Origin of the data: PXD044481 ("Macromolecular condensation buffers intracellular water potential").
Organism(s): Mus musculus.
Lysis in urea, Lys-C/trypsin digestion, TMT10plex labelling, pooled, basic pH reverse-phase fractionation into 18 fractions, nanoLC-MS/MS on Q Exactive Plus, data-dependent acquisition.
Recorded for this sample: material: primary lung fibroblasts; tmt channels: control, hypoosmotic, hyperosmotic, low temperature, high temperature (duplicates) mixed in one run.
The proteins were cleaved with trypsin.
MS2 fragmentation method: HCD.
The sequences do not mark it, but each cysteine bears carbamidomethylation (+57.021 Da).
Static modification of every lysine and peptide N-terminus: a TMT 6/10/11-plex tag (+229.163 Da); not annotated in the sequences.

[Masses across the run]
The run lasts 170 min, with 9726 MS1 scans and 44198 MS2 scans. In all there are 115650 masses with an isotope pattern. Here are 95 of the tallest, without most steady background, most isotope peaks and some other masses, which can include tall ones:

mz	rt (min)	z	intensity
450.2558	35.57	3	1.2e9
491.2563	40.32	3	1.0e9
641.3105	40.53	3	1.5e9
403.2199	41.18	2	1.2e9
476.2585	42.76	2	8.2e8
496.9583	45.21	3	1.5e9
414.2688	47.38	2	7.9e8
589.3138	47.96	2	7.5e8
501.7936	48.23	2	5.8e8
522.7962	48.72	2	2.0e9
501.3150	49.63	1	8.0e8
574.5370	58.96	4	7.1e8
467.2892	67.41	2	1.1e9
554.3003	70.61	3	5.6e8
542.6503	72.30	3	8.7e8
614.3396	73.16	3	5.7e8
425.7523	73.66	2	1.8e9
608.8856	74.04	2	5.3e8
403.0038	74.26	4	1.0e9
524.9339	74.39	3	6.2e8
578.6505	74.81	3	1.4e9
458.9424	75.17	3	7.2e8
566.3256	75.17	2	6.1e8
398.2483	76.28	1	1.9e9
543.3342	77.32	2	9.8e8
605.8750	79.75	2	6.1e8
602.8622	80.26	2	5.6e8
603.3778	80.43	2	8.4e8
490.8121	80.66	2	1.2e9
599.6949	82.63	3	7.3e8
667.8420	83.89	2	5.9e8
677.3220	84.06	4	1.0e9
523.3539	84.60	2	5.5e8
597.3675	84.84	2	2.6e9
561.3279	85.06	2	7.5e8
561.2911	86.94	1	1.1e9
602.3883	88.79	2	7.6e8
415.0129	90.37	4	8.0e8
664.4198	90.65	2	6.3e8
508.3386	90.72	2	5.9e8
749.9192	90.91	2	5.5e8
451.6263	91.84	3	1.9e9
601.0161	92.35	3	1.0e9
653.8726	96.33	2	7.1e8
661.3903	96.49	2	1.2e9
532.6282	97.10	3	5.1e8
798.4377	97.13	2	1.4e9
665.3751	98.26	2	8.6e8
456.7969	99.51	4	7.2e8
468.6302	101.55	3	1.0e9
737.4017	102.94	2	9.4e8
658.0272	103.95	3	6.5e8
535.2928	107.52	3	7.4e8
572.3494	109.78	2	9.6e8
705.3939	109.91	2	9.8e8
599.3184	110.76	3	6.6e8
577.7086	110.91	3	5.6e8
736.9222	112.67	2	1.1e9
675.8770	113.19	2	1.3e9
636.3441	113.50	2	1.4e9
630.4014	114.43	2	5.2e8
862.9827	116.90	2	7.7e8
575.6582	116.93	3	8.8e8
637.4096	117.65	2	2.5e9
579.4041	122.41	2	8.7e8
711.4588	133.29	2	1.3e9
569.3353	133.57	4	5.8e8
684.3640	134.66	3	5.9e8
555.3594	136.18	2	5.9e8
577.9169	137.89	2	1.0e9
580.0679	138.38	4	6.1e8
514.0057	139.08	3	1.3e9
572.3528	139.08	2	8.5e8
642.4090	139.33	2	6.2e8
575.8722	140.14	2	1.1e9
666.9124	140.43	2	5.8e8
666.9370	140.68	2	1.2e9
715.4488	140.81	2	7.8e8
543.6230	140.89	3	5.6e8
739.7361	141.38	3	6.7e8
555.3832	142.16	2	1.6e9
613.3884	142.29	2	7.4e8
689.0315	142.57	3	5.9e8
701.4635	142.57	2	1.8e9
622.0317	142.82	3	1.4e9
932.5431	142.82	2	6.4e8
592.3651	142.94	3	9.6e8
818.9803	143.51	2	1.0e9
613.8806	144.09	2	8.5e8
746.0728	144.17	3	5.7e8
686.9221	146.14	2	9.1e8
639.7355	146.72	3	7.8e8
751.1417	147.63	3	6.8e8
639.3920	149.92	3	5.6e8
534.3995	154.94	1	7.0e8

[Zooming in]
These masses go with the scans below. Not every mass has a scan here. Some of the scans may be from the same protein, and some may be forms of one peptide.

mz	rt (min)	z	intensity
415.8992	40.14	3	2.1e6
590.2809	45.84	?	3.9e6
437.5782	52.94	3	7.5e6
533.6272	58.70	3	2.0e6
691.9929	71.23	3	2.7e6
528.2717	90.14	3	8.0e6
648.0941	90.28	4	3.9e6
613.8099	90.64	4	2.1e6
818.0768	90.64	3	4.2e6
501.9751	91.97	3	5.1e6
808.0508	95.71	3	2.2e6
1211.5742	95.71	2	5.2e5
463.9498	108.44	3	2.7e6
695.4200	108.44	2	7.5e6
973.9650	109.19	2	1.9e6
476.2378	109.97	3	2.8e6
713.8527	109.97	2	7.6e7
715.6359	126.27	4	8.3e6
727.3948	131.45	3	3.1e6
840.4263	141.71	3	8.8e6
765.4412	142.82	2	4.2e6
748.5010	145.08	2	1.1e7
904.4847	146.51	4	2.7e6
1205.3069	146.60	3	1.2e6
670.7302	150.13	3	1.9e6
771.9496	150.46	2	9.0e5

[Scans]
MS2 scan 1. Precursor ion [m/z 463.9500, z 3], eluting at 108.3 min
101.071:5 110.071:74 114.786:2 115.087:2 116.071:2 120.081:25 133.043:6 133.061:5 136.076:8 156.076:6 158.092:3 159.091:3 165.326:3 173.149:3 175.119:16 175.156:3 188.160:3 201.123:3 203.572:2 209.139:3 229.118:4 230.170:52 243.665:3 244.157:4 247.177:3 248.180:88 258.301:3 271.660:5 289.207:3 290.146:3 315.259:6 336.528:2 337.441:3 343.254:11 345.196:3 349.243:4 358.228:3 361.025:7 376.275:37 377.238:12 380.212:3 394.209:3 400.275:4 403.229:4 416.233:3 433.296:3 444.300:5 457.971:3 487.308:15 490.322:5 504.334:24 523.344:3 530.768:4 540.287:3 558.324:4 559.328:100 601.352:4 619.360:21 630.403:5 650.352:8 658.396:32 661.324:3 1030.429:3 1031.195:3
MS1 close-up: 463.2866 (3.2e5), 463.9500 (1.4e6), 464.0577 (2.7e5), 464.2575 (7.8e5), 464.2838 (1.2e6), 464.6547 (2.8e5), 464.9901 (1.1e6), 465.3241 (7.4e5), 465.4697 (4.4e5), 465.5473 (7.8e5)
Peak assignments: y1 = 376.275 | y2 = 504.334 | y3 = 619.360 | b1 = 343.254 | b2 = 444.300 | b3 = 559.328 | b4 = 658.396 | y2-NH3 = 487.308 | y2-NH3^2+ = 244.157 | y3-H2O = 601.352 | a1 = 315.259 | a4 = 630.403 | imm(Q) = 101.071 | cleaved tag = 230.170
Peptide: ITDVLDQK (prob. 99%)
Protein: RUN and FYVE domain-containing protein 1 (Rufy1, Q8BIJ7)

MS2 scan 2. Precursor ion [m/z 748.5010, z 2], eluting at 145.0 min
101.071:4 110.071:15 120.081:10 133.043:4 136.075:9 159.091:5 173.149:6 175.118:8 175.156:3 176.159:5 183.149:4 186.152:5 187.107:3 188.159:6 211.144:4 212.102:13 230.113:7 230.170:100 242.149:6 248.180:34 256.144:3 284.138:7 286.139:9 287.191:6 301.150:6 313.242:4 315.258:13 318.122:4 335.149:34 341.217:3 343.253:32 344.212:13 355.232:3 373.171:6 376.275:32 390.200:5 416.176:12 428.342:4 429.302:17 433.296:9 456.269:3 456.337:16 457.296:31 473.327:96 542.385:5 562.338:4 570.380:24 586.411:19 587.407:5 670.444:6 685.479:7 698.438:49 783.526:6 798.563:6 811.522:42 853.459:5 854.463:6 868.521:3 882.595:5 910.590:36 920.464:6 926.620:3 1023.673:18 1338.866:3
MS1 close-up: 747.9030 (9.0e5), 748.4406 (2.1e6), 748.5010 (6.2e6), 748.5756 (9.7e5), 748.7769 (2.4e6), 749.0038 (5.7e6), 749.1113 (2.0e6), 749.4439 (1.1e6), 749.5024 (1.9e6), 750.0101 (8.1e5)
Peak assignments: y1 = 376.275 | y2 = 473.327 | y3 = 586.411 | y4 = 685.479 | y5 = 798.563 | y6 = 926.620 | b1 = 287.191 | b2 = 344.212 | b3 = 457.296 | b4 = 570.380 | b5 = 698.438 | b6 = 811.522 | b7 = 910.590 | b8 = 1023.673 | a3 = 429.302 | a4 = 542.385 | a5 = 670.444 | a6 = 783.526 | a7 = 882.595 | int LP-CO = 183.149 | int LP = 211.144 | int LQ = 242.149 | int QLV = 341.217 | int LLQ = 355.232 | imm(Q) = 101.071 | cleaved tag = 230.170
Peptide: GGLLQLVLPK (prob. 99%)
Protein: Ubiquitin carboxyl-terminal hydrolase 19 (Usp19, Q3UJD6)

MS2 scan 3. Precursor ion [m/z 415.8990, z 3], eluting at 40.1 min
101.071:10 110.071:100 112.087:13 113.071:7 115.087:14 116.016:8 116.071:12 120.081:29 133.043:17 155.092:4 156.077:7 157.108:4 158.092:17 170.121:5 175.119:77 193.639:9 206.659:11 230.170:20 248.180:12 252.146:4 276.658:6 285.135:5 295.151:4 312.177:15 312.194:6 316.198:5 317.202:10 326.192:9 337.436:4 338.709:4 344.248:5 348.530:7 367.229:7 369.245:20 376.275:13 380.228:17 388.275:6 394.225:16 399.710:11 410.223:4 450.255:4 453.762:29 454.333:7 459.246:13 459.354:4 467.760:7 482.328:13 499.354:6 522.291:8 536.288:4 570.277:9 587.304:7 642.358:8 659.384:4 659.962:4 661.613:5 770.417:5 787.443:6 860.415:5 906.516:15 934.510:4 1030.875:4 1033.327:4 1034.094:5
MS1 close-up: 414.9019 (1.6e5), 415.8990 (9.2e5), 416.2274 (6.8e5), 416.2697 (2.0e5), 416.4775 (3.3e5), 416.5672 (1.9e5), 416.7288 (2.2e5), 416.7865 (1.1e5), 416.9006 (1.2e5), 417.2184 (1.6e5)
Peak assignments: y1 = 175.119 | y2 = 312.177 | y3 = 459.246 | y4 = 587.304 | y6 = 860.415 | b1^2+ = 193.639 | b2 = 499.354 | b3 = 659.384 | b4 = 787.443 | b4^2+ = 394.225 | b5 = 934.510 | b5^2+ = 467.760 | b6^2+ = 536.288 | y1-H2O = 157.108 | y1-NH3 = 158.092 | y2-NH3 = 295.151 | y4-NH3 = 570.277 | b2-NH3 = 482.328 | b3-NH3 = 642.358 | b4-NH3 = 770.417 | a5 = 906.516 | precursor-NH3^3+ = 410.223 | int FH = 285.135 | imm(Q) = 101.071 | imm(H) = 110.071 | imm(R-NH3) = 112.087 | imm(F) = 120.081 | imm(C(cam)) = 133.043 | cleaved tag = 230.170
Peptide: RLCQFHR (prob. 99%)
Protein: Mitotic checkpoint protein BUB3 (Bub3, Q9WVA3)

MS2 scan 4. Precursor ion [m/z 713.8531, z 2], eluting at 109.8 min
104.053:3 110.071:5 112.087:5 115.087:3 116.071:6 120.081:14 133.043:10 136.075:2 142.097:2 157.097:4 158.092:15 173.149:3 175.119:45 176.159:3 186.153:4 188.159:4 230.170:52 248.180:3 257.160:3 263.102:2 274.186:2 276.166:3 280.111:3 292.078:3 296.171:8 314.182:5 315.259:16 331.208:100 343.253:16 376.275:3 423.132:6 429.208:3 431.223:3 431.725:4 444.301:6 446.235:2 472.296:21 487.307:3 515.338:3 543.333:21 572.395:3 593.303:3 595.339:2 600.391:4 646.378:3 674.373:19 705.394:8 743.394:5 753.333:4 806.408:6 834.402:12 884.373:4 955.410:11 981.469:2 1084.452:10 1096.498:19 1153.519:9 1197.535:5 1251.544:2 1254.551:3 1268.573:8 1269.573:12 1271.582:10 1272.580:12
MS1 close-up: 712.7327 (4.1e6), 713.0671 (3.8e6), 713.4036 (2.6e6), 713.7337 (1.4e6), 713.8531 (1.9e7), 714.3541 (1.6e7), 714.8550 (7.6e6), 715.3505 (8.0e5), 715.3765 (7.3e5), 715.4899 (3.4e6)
Peak assignments: y1 = 175.119 | y2 = 274.186 | y3 = 331.208 | y4 = 446.235 | y5 = 593.303 | y6 = 753.333 | y7 = 884.373 | y8 = 955.410 | y9 = 1084.452 | b1 = 343.253 | b2 = 472.296 | b3 = 543.333 | b4 = 674.373 | b5 = 834.402 | b6 = 981.469 | b7 = 1096.498 | b8 = 1153.519 | y1-NH3 = 158.092 | y2-NH3 = 257.160 | y3-NH3 = 314.182 | y4-NH3 = 429.208 | a1 = 315.259 | a2 = 444.301 | a3 = 515.338 | a4 = 646.378 | a5 = 806.408 | int GV = 157.097 | int FD = 263.102 | int MC = 292.078 | int CFD = 423.132 | imm(M) = 104.053 | imm(R-NH3) = 112.087 | imm(F) = 120.081 | imm(C(cam)) = 133.043 | cleaved tag = 230.170
Peptide: LEAMCFDGVR (prob. 99%)
Protein: Eukaryotic translation initiation factor 1A (Eif1a, Q60872)

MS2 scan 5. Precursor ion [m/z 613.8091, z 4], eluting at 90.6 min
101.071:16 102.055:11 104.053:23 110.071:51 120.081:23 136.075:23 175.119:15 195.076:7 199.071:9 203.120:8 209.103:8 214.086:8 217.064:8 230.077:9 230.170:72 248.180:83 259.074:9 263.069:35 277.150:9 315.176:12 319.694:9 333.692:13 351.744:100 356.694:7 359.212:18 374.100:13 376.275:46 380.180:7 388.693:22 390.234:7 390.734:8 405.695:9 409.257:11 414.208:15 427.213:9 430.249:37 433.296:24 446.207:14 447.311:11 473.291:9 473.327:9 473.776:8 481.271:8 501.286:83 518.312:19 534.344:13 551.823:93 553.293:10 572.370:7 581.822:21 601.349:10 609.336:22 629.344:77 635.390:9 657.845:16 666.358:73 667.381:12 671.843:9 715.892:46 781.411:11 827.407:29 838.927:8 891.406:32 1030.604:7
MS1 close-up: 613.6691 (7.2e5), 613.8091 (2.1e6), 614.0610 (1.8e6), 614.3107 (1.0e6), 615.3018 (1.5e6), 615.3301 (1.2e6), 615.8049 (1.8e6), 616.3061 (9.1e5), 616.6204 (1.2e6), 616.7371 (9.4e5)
Peak assignments: y1 = 376.275 | y2 = 433.296 | y4^2+ = 351.744 | y5^2+ = 409.257 | y6^2+ = 473.776 | y8^2+ = 551.823 | y9^2+ = 609.336 | y10^2+ = 666.358 | y11^2+ = 715.892 | y12^2+ = 781.411 | y13^2+ = 838.927 | b1 = 359.212 | b2 = 430.249 | b3 = 501.286 | b4 = 629.344 | b6 = 891.406 | y3-NH3 = 572.370 | y10-NH3^2+ = 657.845 | b6-CH4SO = 827.407 | a3 = 473.291 | a4 = 601.349 | int ND = 230.077 | int M[Oxidation]D = 263.069 | imm(Q) = 101.071 | imm(E) = 102.055 | imm(M) = 104.053 | cleaved tag = 230.170
Peptide: EAAQM[Oxidation]DMVNDGVEDLRGK (prob. 99%)
Protein: Glutathione S-transferase P 1 (Gstp1, P19157)

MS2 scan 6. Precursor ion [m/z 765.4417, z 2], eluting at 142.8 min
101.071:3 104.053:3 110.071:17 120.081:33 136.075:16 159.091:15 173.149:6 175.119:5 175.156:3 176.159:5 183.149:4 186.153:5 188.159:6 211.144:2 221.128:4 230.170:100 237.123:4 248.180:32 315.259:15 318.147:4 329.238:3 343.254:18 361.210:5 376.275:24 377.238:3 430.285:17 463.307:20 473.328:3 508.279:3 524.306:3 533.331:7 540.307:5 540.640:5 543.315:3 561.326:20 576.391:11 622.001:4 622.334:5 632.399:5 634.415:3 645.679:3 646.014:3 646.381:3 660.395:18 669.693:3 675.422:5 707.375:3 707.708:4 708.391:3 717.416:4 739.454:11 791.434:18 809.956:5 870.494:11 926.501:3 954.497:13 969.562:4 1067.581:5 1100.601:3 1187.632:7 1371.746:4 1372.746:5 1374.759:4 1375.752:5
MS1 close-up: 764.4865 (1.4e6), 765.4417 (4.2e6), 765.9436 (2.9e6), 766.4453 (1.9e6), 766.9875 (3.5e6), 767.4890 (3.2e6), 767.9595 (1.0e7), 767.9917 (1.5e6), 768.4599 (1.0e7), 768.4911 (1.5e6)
Peak assignments: y1 = 376.275 | y2 = 463.307 | y3 = 576.391 | y4 = 739.454 | y5 = 870.494 | y6 = 969.562 | y7 = 1100.601 | y8 = 1187.632 | b1 = 343.254 | b2 = 430.285 | b3 = 561.326 | b4 = 660.395 | b5 = 791.434 | b6 = 954.497 | b7 = 1067.581 | b3-H2O = 543.315 | a1 = 315.259 | a3 = 533.331 | a4 = 632.399 | a6 = 926.501 | int SMV = 318.147 | imm(M) = 104.053 | imm(Y) = 136.075 | cleaved tag = 230.170
Peptide: LSMVMYLSK (prob. 99%)
Protein: [F-actin]-monooxygenase MICAL2 (Mical2, Q8BML1)

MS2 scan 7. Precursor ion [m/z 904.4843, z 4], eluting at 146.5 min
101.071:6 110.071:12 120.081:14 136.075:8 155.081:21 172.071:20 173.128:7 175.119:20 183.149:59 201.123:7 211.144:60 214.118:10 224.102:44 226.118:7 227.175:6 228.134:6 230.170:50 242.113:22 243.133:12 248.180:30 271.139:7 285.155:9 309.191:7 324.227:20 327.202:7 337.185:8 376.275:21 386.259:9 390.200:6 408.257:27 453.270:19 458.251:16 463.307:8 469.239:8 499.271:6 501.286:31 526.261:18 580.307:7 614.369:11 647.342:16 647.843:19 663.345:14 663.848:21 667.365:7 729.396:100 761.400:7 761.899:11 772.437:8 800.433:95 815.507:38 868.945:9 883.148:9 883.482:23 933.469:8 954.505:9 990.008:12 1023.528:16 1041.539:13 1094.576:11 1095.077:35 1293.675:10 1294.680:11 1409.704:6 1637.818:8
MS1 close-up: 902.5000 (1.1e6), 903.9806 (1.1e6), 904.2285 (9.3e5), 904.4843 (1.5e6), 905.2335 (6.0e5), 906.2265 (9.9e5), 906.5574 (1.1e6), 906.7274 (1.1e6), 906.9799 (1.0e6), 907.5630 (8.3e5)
Peak assignments: y1 = 175.119 | y3 = 458.251 | y4 = 815.507 | y4^2+ = 408.257 | y8 = 1293.675 | y8^2+ = 647.342 | y10^2+ = 761.400 | y16^2+ = 1094.576 | b2 = 386.259 | b3 = 501.286 | b4 = 614.369 | b5 = 729.396 | b6 = 800.433 | b8 = 954.505 | b9 = 1041.539 | b9-H2O = 1023.528 | a6 = 772.437 | int PGS-H2O = 224.102 | int APG = 226.118 | int PGS = 242.113 | int NGV = 271.139 | int ING = 285.155 | int PLL = 324.227 | int PLLE = 453.270 | int PGSIN = 469.239 | int PGSING = 526.261 | int PLLEVD = 667.365 | imm(F) = 120.081 | cleaved tag = 230.170 | y8^2+ M+1 = 647.843 | y10^2+ M+1 = 761.899 | y16^2+ M+1 = 1095.077 | y8 M+1 = 1294.680
Peptide: GVDLDAPGSINGVPLLEVDLDSFEDKPWR as its M+3 isotope (prob. 80%); alternatively GVDLDAPGSIN[Deamidated]GVPLLEVDLDSFEDKPWR as its M+2 isotope (prob. 10%)
Protein: Isoform 4 of Pre-mRNA 3'-end-processing factor FIP1 (Fip1l1, Q9D824-4) (or a close relative)

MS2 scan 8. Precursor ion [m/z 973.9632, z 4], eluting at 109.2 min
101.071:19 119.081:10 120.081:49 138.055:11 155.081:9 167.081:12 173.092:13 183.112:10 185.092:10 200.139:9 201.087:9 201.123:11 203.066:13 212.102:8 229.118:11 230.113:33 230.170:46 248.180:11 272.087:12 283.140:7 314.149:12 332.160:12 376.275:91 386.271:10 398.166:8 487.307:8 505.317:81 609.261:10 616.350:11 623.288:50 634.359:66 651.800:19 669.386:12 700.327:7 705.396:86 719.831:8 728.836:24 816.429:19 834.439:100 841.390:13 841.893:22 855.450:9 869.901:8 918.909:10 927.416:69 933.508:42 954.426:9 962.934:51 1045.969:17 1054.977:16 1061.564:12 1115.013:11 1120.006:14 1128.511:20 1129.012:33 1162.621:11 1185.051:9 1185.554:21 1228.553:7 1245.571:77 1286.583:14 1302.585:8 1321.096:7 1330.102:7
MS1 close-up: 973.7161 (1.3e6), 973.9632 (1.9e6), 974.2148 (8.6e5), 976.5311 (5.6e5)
Peak assignments: y1 = 376.275 | y2 = 505.317 | y3 = 634.359 | y4 = 705.396 | y5 = 834.439 | y6 = 933.508 | y7 = 1061.564 | y8 = 1162.621 | b1 = 386.271 | b4 = 669.386 | b6 = 855.450 | b10 = 1245.571 | b10^2+ = 623.288 | b11 = 1302.585 | b11^2+ = 651.800 | b12^2+ = 700.327 | b13^2+ = 728.836 | b15^2+ = 841.390 | b16^2+ = 869.901 | b17^2+ = 927.416 | b18^2+ = 962.934 | b20^2+ = 1054.977 | b21^2+ = 1128.511 | b22^2+ = 1185.051 | y2-H2O = 487.307 | y3-H2O = 616.350 | y5-H2O = 816.429 | b13-H2O^2+ = 719.831 | b17-NH3^2+ = 918.909 | b18-NH3^2+ = 954.426 | b20-H2O^2+ = 1045.969 | b21-NH3^2+ = 1120.006 | b25-NH3^2+ = 1321.096 | int GP = 155.081 | int PS-H2O = 167.081 | int AT = 173.092 | int LS-H2O = 183.112 | int PS = 185.092 | int EA = 201.087 | int LS = 201.123 | int SD = 203.066 | int GPG = 212.102 | int VE = 229.118 | int TQ = 230.113 | int GPQ = 283.140 | int PSF-H2O = 314.149 | int PSF = 332.160 | int PQGD = 398.166 | imm(Q) = 101.071 | imm(F) = 120.081 | cleaved tag = 230.170 | b15^2+ M+1 = 841.893 | b21^2+ M+1 = 1129.012 | b22^2+ M+1 = 1185.554
Peptide: RGPEGEGSMDGPGPQGDAPSFLSDSATQVEAEEK as its M+2 isotope (prob. 99%)
Protein: Ubiquitin carboxyl-terminal hydrolase 19 (Usp19, Q3UJD6)

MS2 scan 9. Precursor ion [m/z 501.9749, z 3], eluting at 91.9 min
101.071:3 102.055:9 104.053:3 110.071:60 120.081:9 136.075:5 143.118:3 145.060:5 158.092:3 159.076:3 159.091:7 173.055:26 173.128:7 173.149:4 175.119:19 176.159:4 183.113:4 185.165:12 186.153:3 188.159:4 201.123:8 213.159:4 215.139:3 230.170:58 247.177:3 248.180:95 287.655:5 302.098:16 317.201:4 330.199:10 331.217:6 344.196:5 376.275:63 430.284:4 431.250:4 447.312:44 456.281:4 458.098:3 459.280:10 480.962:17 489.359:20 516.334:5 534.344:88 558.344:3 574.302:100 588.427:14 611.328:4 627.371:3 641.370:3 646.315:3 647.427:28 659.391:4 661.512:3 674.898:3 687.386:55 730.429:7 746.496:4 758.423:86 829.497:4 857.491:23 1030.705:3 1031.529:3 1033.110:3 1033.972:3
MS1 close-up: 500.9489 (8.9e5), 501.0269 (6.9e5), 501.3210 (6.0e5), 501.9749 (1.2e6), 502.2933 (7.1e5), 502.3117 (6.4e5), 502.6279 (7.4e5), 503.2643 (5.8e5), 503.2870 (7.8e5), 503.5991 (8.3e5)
Peak assignments: y1 = 376.275 | y2 = 447.312 | y3 = 534.344 | y4 = 647.427 | y5 = 746.496 | b1 = 331.217 | b2 = 459.280 | b3 = 574.302 | b4 = 687.386 | b5 = 758.423 | b6 = 857.491 | y2-NH3 = 430.284 | y3-H2O = 516.334 | a4 = 659.391 | a5 = 730.429 | a6 = 829.497 | int SA = 159.076 | int IS-CO = 173.128 | int IS-H2O = 183.113 | int VI-CO = 185.165 | int IS = 201.123 | int VI = 213.159 | imm(Q) = 101.071 | cleaved tag = 230.170
Peptide: TQDIAVISAK (prob. 99%)
Protein: Conserved oligomeric Golgi complex subunit 7 (Cog7, Q3UM29)

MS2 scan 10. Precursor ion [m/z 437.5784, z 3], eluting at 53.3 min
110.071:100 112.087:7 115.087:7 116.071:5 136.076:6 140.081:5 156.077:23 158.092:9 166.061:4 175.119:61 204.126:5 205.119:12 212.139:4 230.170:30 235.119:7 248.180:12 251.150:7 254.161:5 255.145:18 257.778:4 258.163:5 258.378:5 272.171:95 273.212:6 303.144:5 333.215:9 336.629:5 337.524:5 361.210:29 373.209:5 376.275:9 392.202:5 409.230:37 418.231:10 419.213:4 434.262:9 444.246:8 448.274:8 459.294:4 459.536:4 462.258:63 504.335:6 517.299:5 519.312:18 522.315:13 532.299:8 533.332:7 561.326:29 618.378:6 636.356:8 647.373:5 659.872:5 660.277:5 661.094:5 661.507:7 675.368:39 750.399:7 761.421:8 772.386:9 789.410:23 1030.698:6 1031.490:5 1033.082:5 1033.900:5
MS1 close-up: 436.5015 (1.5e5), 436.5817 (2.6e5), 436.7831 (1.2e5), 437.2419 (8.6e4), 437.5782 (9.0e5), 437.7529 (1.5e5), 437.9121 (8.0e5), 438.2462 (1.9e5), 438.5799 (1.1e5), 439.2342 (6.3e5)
Peak assignments: y1 = 175.119 | y2 = 272.171 | y3 = 409.230 | y3^2+ = 205.119 | y4 = 522.315 | y5 = 636.356 | y6 = 750.399 | b1 = 361.210 | b2 = 462.258 | b3 = 561.326 | b4 = 675.368 | b5 = 789.410 | y1-NH3 = 158.092 | y2-H2O = 254.161 | y2-NH3 = 255.145 | y3-NH3 = 392.202 | b2-H2O = 444.246 | b5-NH3 = 772.386 | a1 = 333.215 | a2 = 434.262 | a3 = 533.332 | a4 = 647.373 | a5 = 761.421 | int HP = 235.119 | int LH = 251.150 | imm(H) = 110.071 | imm(R-NH3) = 112.087 | cleaved tag = 230.170
Peptide: MTVNNLHPR (prob. 99%)
Protein: Polymerase delta-interacting protein 3 (Poldip3, Q8BG81)

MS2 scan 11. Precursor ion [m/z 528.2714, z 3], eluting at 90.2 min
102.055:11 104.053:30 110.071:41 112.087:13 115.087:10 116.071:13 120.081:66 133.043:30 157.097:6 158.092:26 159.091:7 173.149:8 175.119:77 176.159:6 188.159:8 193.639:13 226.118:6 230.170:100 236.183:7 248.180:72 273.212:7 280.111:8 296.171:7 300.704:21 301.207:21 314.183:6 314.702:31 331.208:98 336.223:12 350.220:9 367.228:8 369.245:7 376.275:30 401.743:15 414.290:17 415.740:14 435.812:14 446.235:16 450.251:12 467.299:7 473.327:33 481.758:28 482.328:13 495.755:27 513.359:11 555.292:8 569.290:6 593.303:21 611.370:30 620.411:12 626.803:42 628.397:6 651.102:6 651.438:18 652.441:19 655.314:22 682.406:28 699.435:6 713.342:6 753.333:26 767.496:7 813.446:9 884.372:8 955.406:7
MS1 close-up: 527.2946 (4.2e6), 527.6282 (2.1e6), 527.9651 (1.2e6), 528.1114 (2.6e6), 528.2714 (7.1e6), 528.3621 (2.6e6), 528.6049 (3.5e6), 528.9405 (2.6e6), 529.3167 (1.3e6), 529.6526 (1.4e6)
Compared with scan 4, this peptide measures about 156.10 Da heavier. Recurring here: that scan's y1, y3, y4, y5, y6, y7 and y8. Shifted by that mass: that scan's b2 to 628.397 (b3 here), b3 to 699.435 (b4 here).
Peak assignments: y1 = 175.119 | y3 = 331.208 | y4 = 446.235 | y5 = 593.303 | y6 = 753.333 | y7 = 884.372 | y8 = 955.406 | b1^2+ = 193.639 | b3 = 628.397 | b3^2+ = 314.702 | b4 = 699.435 | b4^2+ = 350.220 | b5^2+ = 415.740 | b6^2+ = 495.755 | b7^2+ = 569.290 | b8^2+ = 626.803 | b9^2+ = 655.314 | y1-NH3 = 158.092 | y3-NH3 = 314.183 | b2-NH3 = 482.328 | b3-NH3 = 611.370 | b4-NH3 = 682.406 | b5-NH3 = 813.446 | int GV = 157.097 | imm(E) = 102.055 | imm(M) = 104.053 | imm(R-NH3) = 112.087 | imm(F) = 120.081 | imm(C(cam)) = 133.043 | cleaved tag = 230.170
Peptide: RLEAMCFDGVR (prob. 99%)
Protein: Eukaryotic translation initiation factor 1A (Eif1a, Q60872)

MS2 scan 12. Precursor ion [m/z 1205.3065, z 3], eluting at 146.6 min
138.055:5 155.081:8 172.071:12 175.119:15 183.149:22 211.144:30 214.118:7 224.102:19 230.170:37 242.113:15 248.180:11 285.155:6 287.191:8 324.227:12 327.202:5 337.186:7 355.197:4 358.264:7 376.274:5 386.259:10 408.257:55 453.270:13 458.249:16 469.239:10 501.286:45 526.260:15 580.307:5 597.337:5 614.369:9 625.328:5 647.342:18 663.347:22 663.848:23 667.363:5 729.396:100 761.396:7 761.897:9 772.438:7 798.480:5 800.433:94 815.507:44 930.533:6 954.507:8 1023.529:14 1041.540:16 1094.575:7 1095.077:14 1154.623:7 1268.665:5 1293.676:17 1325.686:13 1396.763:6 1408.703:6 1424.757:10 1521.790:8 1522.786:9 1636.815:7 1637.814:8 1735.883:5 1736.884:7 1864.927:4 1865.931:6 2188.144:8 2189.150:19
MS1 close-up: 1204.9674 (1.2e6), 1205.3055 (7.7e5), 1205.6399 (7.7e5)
Peak assignments: y1 = 175.119 | y3 = 458.249 | y4 = 815.507 | y4^2+ = 408.257 | y5 = 930.533 | y8 = 1293.676 | y8^2+ = 647.342 | y9 = 1408.703 | y10^2+ = 761.396 | y11 = 1636.815 | y12 = 1735.883 | y13 = 1864.927 | y16 = 2188.144 | y16^2+ = 1094.575 | b1 = 287.191 | b2 = 386.259 | b3 = 501.286 | b4 = 614.369 | b5 = 729.396 | b6 = 800.433 | b8 = 954.507 | b9 = 1041.540 | b10 = 1154.623 | b11 = 1268.665 | b12 = 1325.686 | b13 = 1424.757 | y4-NH3 = 798.480 | b9-H2O = 1023.529 | a2 = 358.264 | a6 = 772.438 | a13 = 1396.763 | int PG = 155.081 | int NG = 172.071 | int PL-CO = 183.149 | int PL = 211.144 | int PGS-H2O = 224.102 | int PGS = 242.113 | int ING = 285.155 | int PLL = 324.227 | int PGSI = 355.197 | int PLLE = 453.270 | int PGSIN = 469.239 | int PGSING = 526.260 | int PLLEVD = 667.363 | cleaved tag = 230.170 | y10^2+ M+1 = 761.897 | y16^2+ M+1 = 1095.077 | y11 M+1 = 1637.814 | y12 M+1 = 1736.884 | y13 M+1 = 1865.931 | y16 M+1 = 2189.150
Peptide: GVDLDAPGSINGVPLLEVDLDSFEDKPWR as its M+2 isotope (prob. 99%)
Protein: Isoform 4 of Pre-mRNA 3'-end-processing factor FIP1 (Fip1l1, Q9D824-4) (or a close relative)

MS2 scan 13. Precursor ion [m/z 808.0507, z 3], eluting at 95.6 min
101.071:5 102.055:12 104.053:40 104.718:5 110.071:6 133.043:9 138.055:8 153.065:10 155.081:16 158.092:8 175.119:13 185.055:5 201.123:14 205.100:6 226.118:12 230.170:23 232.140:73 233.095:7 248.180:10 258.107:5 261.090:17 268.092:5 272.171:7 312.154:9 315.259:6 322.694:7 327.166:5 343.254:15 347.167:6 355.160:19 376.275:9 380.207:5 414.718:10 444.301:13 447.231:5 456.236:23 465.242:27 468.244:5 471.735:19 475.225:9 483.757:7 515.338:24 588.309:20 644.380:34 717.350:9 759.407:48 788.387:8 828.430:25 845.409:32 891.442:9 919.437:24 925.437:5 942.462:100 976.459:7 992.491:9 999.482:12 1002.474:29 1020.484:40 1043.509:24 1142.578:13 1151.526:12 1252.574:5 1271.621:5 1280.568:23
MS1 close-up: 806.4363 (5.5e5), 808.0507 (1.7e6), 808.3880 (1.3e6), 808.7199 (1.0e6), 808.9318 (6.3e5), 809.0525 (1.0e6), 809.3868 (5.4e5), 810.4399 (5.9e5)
Peak assignments: y1 = 175.119 | y2 = 232.140 | y3 = 347.167 | y4 = 475.225 | y5 = 588.309 | y6 = 717.350 | y7 = 788.387 | y8 = 845.409 | y9 = 942.462 | y9^2+ = 471.735 | y10 = 1043.509 | y11 = 1142.578 | y12 = 1271.621 | b1 = 343.254 | b2 = 444.301 | b3 = 515.338 | b4 = 644.380 | b5 = 759.407 | b6 = 919.437 | b7 = 1020.484 | b8 = 1151.526 | b9 = 1280.568 | y1-NH3 = 158.092 | y9-NH3 = 925.437 | b7-H2O = 1002.474 | a1 = 315.259 | a6 = 891.442 | a7 = 992.491 | a9 = 1252.574 | int PG = 155.081 | int VT = 201.123 | int TM-CO = 205.100 | int PGA = 226.118 | int TM = 233.095 | int GAE = 258.107 | int ME = 261.090 | int TPGA = 327.166 | int PGAE = 355.160 | int PGAEI = 468.244 | imm(Q) = 101.071 | imm(E) = 102.055 | imm(M) = 104.053 | imm(C(cam)) = 133.043 | cleaved tag = 230.170
Peptide: ITAEDCTMEVTPGAEIQDGR (prob. 99%)
Protein: Isoform 4 of Pre-mRNA 3'-end-processing factor FIP1 (Fip1l1, Q9D824-4) (or a close relative)

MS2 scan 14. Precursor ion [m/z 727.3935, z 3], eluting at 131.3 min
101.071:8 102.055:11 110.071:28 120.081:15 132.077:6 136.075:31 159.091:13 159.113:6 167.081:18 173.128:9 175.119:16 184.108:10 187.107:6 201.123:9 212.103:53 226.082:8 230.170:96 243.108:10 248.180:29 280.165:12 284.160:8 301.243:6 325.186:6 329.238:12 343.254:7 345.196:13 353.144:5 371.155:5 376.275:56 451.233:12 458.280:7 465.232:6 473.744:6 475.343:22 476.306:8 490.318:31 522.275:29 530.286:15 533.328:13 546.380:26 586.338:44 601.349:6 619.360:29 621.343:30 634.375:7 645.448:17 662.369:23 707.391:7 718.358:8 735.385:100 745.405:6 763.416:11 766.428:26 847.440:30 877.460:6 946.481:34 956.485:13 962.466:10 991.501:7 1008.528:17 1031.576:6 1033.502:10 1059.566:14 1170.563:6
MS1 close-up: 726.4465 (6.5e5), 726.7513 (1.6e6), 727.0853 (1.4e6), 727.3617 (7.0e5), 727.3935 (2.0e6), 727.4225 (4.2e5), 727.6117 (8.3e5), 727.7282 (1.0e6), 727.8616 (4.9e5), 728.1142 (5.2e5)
Peak assignments: y1 = 376.275 | y2 = 490.318 | y3 = 619.360 | y4 = 766.428 | y6 = 1008.528 | b2 = 522.275 | b3 = 621.343 | b4 = 735.385 | b6 = 946.481 | b7 = 1059.566 | y3-H2O = 601.349 | y5-NH3 = 877.460 | y6-NH3 = 991.501 | b4-NH3 = 718.358 | a4 = 707.391 | a7 = 1031.576 | int PNL = 325.186 | imm(Q) = 101.071 | imm(E) = 102.055 | imm(F) = 120.081 | imm(Y) = 136.075 | cleaved tag = 230.170
Peptide: YEVNPNLINQFENK (prob. 99%)
Protein: CTP synthase 2 (Ctps2, P70303)

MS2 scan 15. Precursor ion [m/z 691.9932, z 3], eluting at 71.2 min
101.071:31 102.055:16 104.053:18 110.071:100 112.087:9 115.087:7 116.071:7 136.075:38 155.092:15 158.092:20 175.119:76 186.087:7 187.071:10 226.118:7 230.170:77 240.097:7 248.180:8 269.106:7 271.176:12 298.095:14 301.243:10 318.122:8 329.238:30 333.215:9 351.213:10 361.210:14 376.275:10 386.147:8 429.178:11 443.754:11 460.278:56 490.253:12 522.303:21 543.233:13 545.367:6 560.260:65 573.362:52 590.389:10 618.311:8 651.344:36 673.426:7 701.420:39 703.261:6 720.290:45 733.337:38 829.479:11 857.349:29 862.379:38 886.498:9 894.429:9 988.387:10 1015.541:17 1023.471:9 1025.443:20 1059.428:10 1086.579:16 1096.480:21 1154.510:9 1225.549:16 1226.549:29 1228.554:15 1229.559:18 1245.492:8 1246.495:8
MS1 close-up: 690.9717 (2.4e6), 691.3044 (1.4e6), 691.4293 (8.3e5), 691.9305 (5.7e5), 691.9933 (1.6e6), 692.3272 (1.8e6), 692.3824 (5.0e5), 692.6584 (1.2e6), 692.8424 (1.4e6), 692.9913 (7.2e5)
Peak assignments: y1 = 175.119 | y4 = 560.260 | y5 = 720.290 | y6 = 857.349 | y6^2+ = 429.178 | y7 = 988.387 | y8 = 1059.428 | y10 = 1245.492 | b1 = 329.238 | b2 = 460.278 | b3 = 573.362 | b4 = 701.420 | b5 = 829.479 | b6 = 886.498 | b7 = 1015.541 | b8 = 1086.579 | y1-NH3 = 158.092 | y2-NH3 = 318.122 | y4-NH3 = 543.233 | y5-NH3 = 703.261 | a1 = 301.243 | a3 = 545.367 | a4 = 673.426 | int QG = 186.087 | int GE = 187.071 | int PQ = 226.118 | int MH = 269.106 | int HC = 298.095 | int CPQ = 386.147 | imm(Q) = 101.071 | imm(E) = 102.055 | imm(M) = 104.053 | imm(H) = 110.071 | imm(R-NH3) = 112.087 | cleaved tag = 230.170 | y10 M+1 = 1246.495
Peptide: VMLQQGEAMHCPQCR (prob. 99%)
Protein: RanBP-type and C3HC4-type zinc finger-containing protein 1 (Rbck1, Q9WUB0)
Another precursor seems to contribute: MEQDEYALR, charge 2, m/z 692.34; its peaks: b2 = 490.253 | y4 = 522.303 | b3 = 618.311 | y5 = 651.344 | b4 = 733.337 | b5 = 862.379 | y7 = 894.429 | y8 = 1023.471 | b6 = 1025.443 | b7 = 1096.480

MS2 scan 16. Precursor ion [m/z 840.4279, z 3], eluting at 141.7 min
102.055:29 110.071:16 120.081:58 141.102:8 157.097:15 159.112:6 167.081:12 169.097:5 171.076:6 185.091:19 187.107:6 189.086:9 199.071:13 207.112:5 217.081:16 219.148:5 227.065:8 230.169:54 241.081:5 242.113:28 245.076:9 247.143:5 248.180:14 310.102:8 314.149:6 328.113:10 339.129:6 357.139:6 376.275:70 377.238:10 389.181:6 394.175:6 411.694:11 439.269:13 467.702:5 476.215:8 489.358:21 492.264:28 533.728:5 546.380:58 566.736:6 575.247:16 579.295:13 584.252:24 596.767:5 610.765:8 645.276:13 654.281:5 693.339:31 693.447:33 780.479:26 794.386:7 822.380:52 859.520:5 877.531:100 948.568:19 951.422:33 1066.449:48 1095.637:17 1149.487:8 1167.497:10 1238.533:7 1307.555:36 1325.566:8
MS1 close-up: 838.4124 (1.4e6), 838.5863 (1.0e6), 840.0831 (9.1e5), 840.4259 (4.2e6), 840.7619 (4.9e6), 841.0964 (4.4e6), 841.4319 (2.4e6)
Peak assignments: y1 = 376.275 | y2 = 489.358 | y3 = 546.380 | y4 = 693.447 | y5 = 780.479 | y6 = 877.531 | y6^2+ = 439.269 | y7 = 948.568 | y8 = 1095.637 | b1 = 377.238 | b2 = 492.264 | b3 = 579.295 | b4 = 693.339 | b5 = 822.380 | b6 = 951.422 | b7 = 1066.449 | b8 = 1167.497 | b9 = 1238.533 | b10 = 1325.566 | y6-H2O = 859.520 | b8-H2O = 1149.487 | b10-H2O = 1307.555 | a5 = 794.386 | int AP-CO = 141.102 | int PS-CO = 157.097 | int SV-CO = 159.112 | int PS-H2O = 167.081 | int AP = 169.097 | int PS = 185.091 | int SV = 187.107 | int DT-CO = 189.086 | int DT-H2O = 199.071 | int DT = 217.081 | int VF-CO = 219.148 | int ED-H2O = 227.065 | int ED = 245.076 | int VF = 247.143 | int PSFG = 389.181 | imm(E) = 102.055 | imm(F) = 120.081 | cleaved tag = 230.169
Peptide: FDSNEEDTASVFAPSFGLK (prob. 99%)
Protein: DNA topoisomerase 2-beta (Top2b, Q64511)

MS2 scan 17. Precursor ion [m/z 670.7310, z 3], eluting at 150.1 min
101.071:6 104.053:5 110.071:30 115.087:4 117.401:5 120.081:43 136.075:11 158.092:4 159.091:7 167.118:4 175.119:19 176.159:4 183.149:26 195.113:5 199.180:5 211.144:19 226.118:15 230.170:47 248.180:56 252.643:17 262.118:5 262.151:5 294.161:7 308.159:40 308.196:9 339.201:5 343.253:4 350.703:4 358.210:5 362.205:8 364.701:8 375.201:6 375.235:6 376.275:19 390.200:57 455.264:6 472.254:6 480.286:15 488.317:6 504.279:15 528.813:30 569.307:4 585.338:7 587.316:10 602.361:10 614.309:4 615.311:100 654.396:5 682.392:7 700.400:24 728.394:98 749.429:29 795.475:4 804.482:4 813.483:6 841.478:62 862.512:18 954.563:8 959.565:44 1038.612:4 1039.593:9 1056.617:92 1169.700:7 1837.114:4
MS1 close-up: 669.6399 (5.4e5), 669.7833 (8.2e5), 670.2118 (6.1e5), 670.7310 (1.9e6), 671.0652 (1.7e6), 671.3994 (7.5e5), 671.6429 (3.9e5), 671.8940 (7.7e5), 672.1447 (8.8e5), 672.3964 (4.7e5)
Peak assignments: y1 = 175.119 | y2 = 262.151 | y3 = 375.235 | y4 = 488.317 | y5 = 602.361 | y6 = 749.429 | y7 = 862.512 | y8 = 959.565 | y8^2+ = 480.286 | y9 = 1056.617 | y9^2+ = 528.813 | y10 = 1169.700 | b1 = 390.200 | b3 = 615.311 | b4 = 728.394 | b5 = 841.478 | b6 = 954.563 | y1-NH3 = 158.092 | y3-NH3 = 358.210 | y5-NH3 = 585.338 | y9-H2O = 1038.612 | y9-NH3 = 1039.593 | a1 = 362.205 | a3 = 587.316 | a4 = 700.400 | a5 = 813.483 | int PP-CO = 167.118 | int IP-CO = 183.149 | int PP = 195.113 | int IP = 211.144 | int PQ = 226.118 | int FN = 262.118 | int IPP = 308.196 | int PQI = 339.201 | int LFN = 375.201 | int PPLF = 455.264 | int PLFN = 472.254 | int PPLFN = 569.307 | int PPLFNL = 682.392 | imm(Q) = 101.071 | imm(F) = 120.081 | cleaved tag = 230.170
Peptide: CPQILIPPLFNLLSR (prob. 99%)
Protein: HEAT repeat-containing protein 1 (Heatr1, G3X9B1)

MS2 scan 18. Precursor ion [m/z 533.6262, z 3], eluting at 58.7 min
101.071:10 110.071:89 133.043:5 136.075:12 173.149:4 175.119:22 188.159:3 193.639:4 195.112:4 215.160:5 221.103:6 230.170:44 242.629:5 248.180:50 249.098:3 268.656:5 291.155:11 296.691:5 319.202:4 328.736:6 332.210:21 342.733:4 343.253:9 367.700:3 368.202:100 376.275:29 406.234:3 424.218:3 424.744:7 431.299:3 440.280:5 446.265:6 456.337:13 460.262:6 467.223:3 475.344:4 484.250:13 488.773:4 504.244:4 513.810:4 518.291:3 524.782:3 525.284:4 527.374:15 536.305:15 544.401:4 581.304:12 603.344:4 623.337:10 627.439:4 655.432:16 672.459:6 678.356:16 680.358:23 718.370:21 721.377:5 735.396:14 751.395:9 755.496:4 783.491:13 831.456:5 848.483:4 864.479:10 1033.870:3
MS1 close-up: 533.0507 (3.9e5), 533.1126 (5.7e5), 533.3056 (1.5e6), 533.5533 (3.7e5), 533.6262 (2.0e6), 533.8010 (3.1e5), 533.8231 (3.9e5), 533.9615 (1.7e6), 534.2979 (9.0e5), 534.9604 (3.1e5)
Peak assignments: y1 = 376.275 | y2 = 536.305 | y2^2+ = 268.656 | y3 = 623.337 | y4 = 680.358 | y5 = 751.395 | y6 = 864.479 | b1^2+ = 193.639 | b4 = 735.396 | b4^2+ = 368.202 | b5 = 848.483 | b5^2+ = 424.744 | b6^2+ = 460.262 | b7^2+ = 488.773 | y2-H2O = 518.291 | b2-NH3 = 440.280 | b3-NH3 = 603.344 | b4-NH3 = 718.370 | b5-NH3 = 831.456 | imm(C(cam)) = 133.043 | imm(Y) = 136.075 | cleaved tag = 230.170
Peptide: RAYDLAGSCK (prob. 99%)
Protein: DNA topoisomerase 2-beta (Top2b, Q64511)

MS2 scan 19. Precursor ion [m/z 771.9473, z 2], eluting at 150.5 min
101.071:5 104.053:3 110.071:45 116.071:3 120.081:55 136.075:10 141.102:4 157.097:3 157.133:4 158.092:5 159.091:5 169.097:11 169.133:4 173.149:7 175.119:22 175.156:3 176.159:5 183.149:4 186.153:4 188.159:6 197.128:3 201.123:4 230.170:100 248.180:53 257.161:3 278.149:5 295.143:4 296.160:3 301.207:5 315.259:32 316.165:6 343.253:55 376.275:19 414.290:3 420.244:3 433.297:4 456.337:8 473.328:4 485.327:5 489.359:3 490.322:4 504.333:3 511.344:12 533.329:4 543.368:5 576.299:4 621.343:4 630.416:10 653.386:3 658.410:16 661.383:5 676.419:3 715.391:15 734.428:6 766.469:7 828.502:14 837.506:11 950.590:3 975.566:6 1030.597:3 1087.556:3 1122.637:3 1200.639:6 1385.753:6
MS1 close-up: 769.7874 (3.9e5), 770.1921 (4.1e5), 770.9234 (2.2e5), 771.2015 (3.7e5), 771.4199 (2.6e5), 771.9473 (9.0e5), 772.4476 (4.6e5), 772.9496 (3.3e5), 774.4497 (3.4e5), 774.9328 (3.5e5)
Peak assignments: y1 = 175.119 | y5 = 715.391 | y9 = 1087.556 | y10 = 1200.639 | b1 = 343.253 | b2 = 456.337 | b3 = 543.368 | b6 = 828.502 | b7 = 975.566 | b8 = 1122.637 | y1-NH3 = 158.092 | y2-NH3 = 257.161 | a1 = 315.259 | imm(F) = 120.081 | cleaved tag = 230.170
Peptide: ILSLGDFFFVR (prob. 99%)
Protein: AT-rich interactive domain-containing protein 5B (Arid5b, Q8BM75)

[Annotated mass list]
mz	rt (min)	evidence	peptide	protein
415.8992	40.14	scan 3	RLCQFHR	Bub3
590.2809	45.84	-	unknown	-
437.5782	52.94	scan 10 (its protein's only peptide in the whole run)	MTVNNLHPR	Poldip3 (rests on one peptide)
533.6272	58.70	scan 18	RAYDLAGSCK	Top2b
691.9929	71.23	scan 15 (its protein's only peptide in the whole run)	VMLQQGEAMHCPQCR	Rbck1 (rests on one peptide)
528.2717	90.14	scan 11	RLEAMCFDGVR	Eif1a
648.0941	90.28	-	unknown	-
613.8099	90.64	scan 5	EAAQM[Oxidation]DMVNDGVEDLRGK	Gstp1
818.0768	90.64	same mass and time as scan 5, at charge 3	EAAQM[Oxidation]DMVNDGVEDLRGK	Gstp1
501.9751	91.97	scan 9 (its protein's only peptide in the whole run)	TQDIAVISAK	Cog7 (rests on one peptide)
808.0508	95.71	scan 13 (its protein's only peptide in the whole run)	ITAEDCTMEVTPGAEIQDGR	Fip1l1 (or a close relative) (rests on one peptide)
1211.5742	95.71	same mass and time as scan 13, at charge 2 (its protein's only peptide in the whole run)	ITAEDCTMEVTPGAEIQDGR	Fip1l1 (or a close relative) (rests on one peptide)
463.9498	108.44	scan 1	ITDVLDQK	Rufy1
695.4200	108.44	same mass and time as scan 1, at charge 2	ITDVLDQK	Rufy1
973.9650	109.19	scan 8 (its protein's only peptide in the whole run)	RGPEGEGSMDGPGPQGDAPSFLSDSATQVEAEEK as its M+2 isotope	Usp19 (rests on one peptide)
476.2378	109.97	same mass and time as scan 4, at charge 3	LEAMCFDGVR	Eif1a
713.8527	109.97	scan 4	LEAMCFDGVR	Eif1a
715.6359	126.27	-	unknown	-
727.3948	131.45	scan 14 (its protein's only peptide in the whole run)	YEVNPNLINQFENK	Ctps2 (rests on one peptide)
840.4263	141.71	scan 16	FDSNEEDTASVFAPSFGLK	Top2b
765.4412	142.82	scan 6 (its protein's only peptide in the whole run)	LSMVMYLSK	Mical2 (rests on one peptide)
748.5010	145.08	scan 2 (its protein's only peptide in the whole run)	GGLLQLVLPK	Usp19 (rests on one peptide)
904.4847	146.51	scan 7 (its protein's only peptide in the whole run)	GVDLDAPGSINGVPLLEVDLDSFEDKPWR as its M+3 isotope (uncertain)	Fip1l1 (or a close relative) (rests on one peptide)
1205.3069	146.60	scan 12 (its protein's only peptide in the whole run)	GVDLDAPGSINGVPLLEVDLDSFEDKPWR as its M+2 isotope	Fip1l1 (or a close relative) (rests on one peptide)
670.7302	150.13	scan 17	CPQILIPPLFNLLSR	Heatr1
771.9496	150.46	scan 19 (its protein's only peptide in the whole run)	ILSLGDFFFVR	Arid5b (rests on one peptide)

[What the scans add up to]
- Scans 2 and 8: 2 peptides of Ubiquitin carboxyl-terminal hydrolase 19 (Usp19, Q3UJD6). These scans cover residues 120-129 and 213-246 of its 1360 residues.
- Scans 4 and 11: 2 peptides of Eukaryotic translation initiation factor 1A (Eif1a, Q60872). These scans cover residues 46-56 of its 144 residues.
- Scans 7, 12 and 13: 2 peptides of Isoform 4 of Pre-mRNA 3'-end-processing factor FIP1 (Fip1l1, Q9D824-4). These scans cover residues 137-165 and 210-229 of its 508 residues. Each could also come from a close relative.
- Scans 16 and 18: 2 peptides of DNA topoisomerase 2-beta (Top2b, Q64511). These scans cover residues 251-260 and 1451-1469 of its 1612 residues.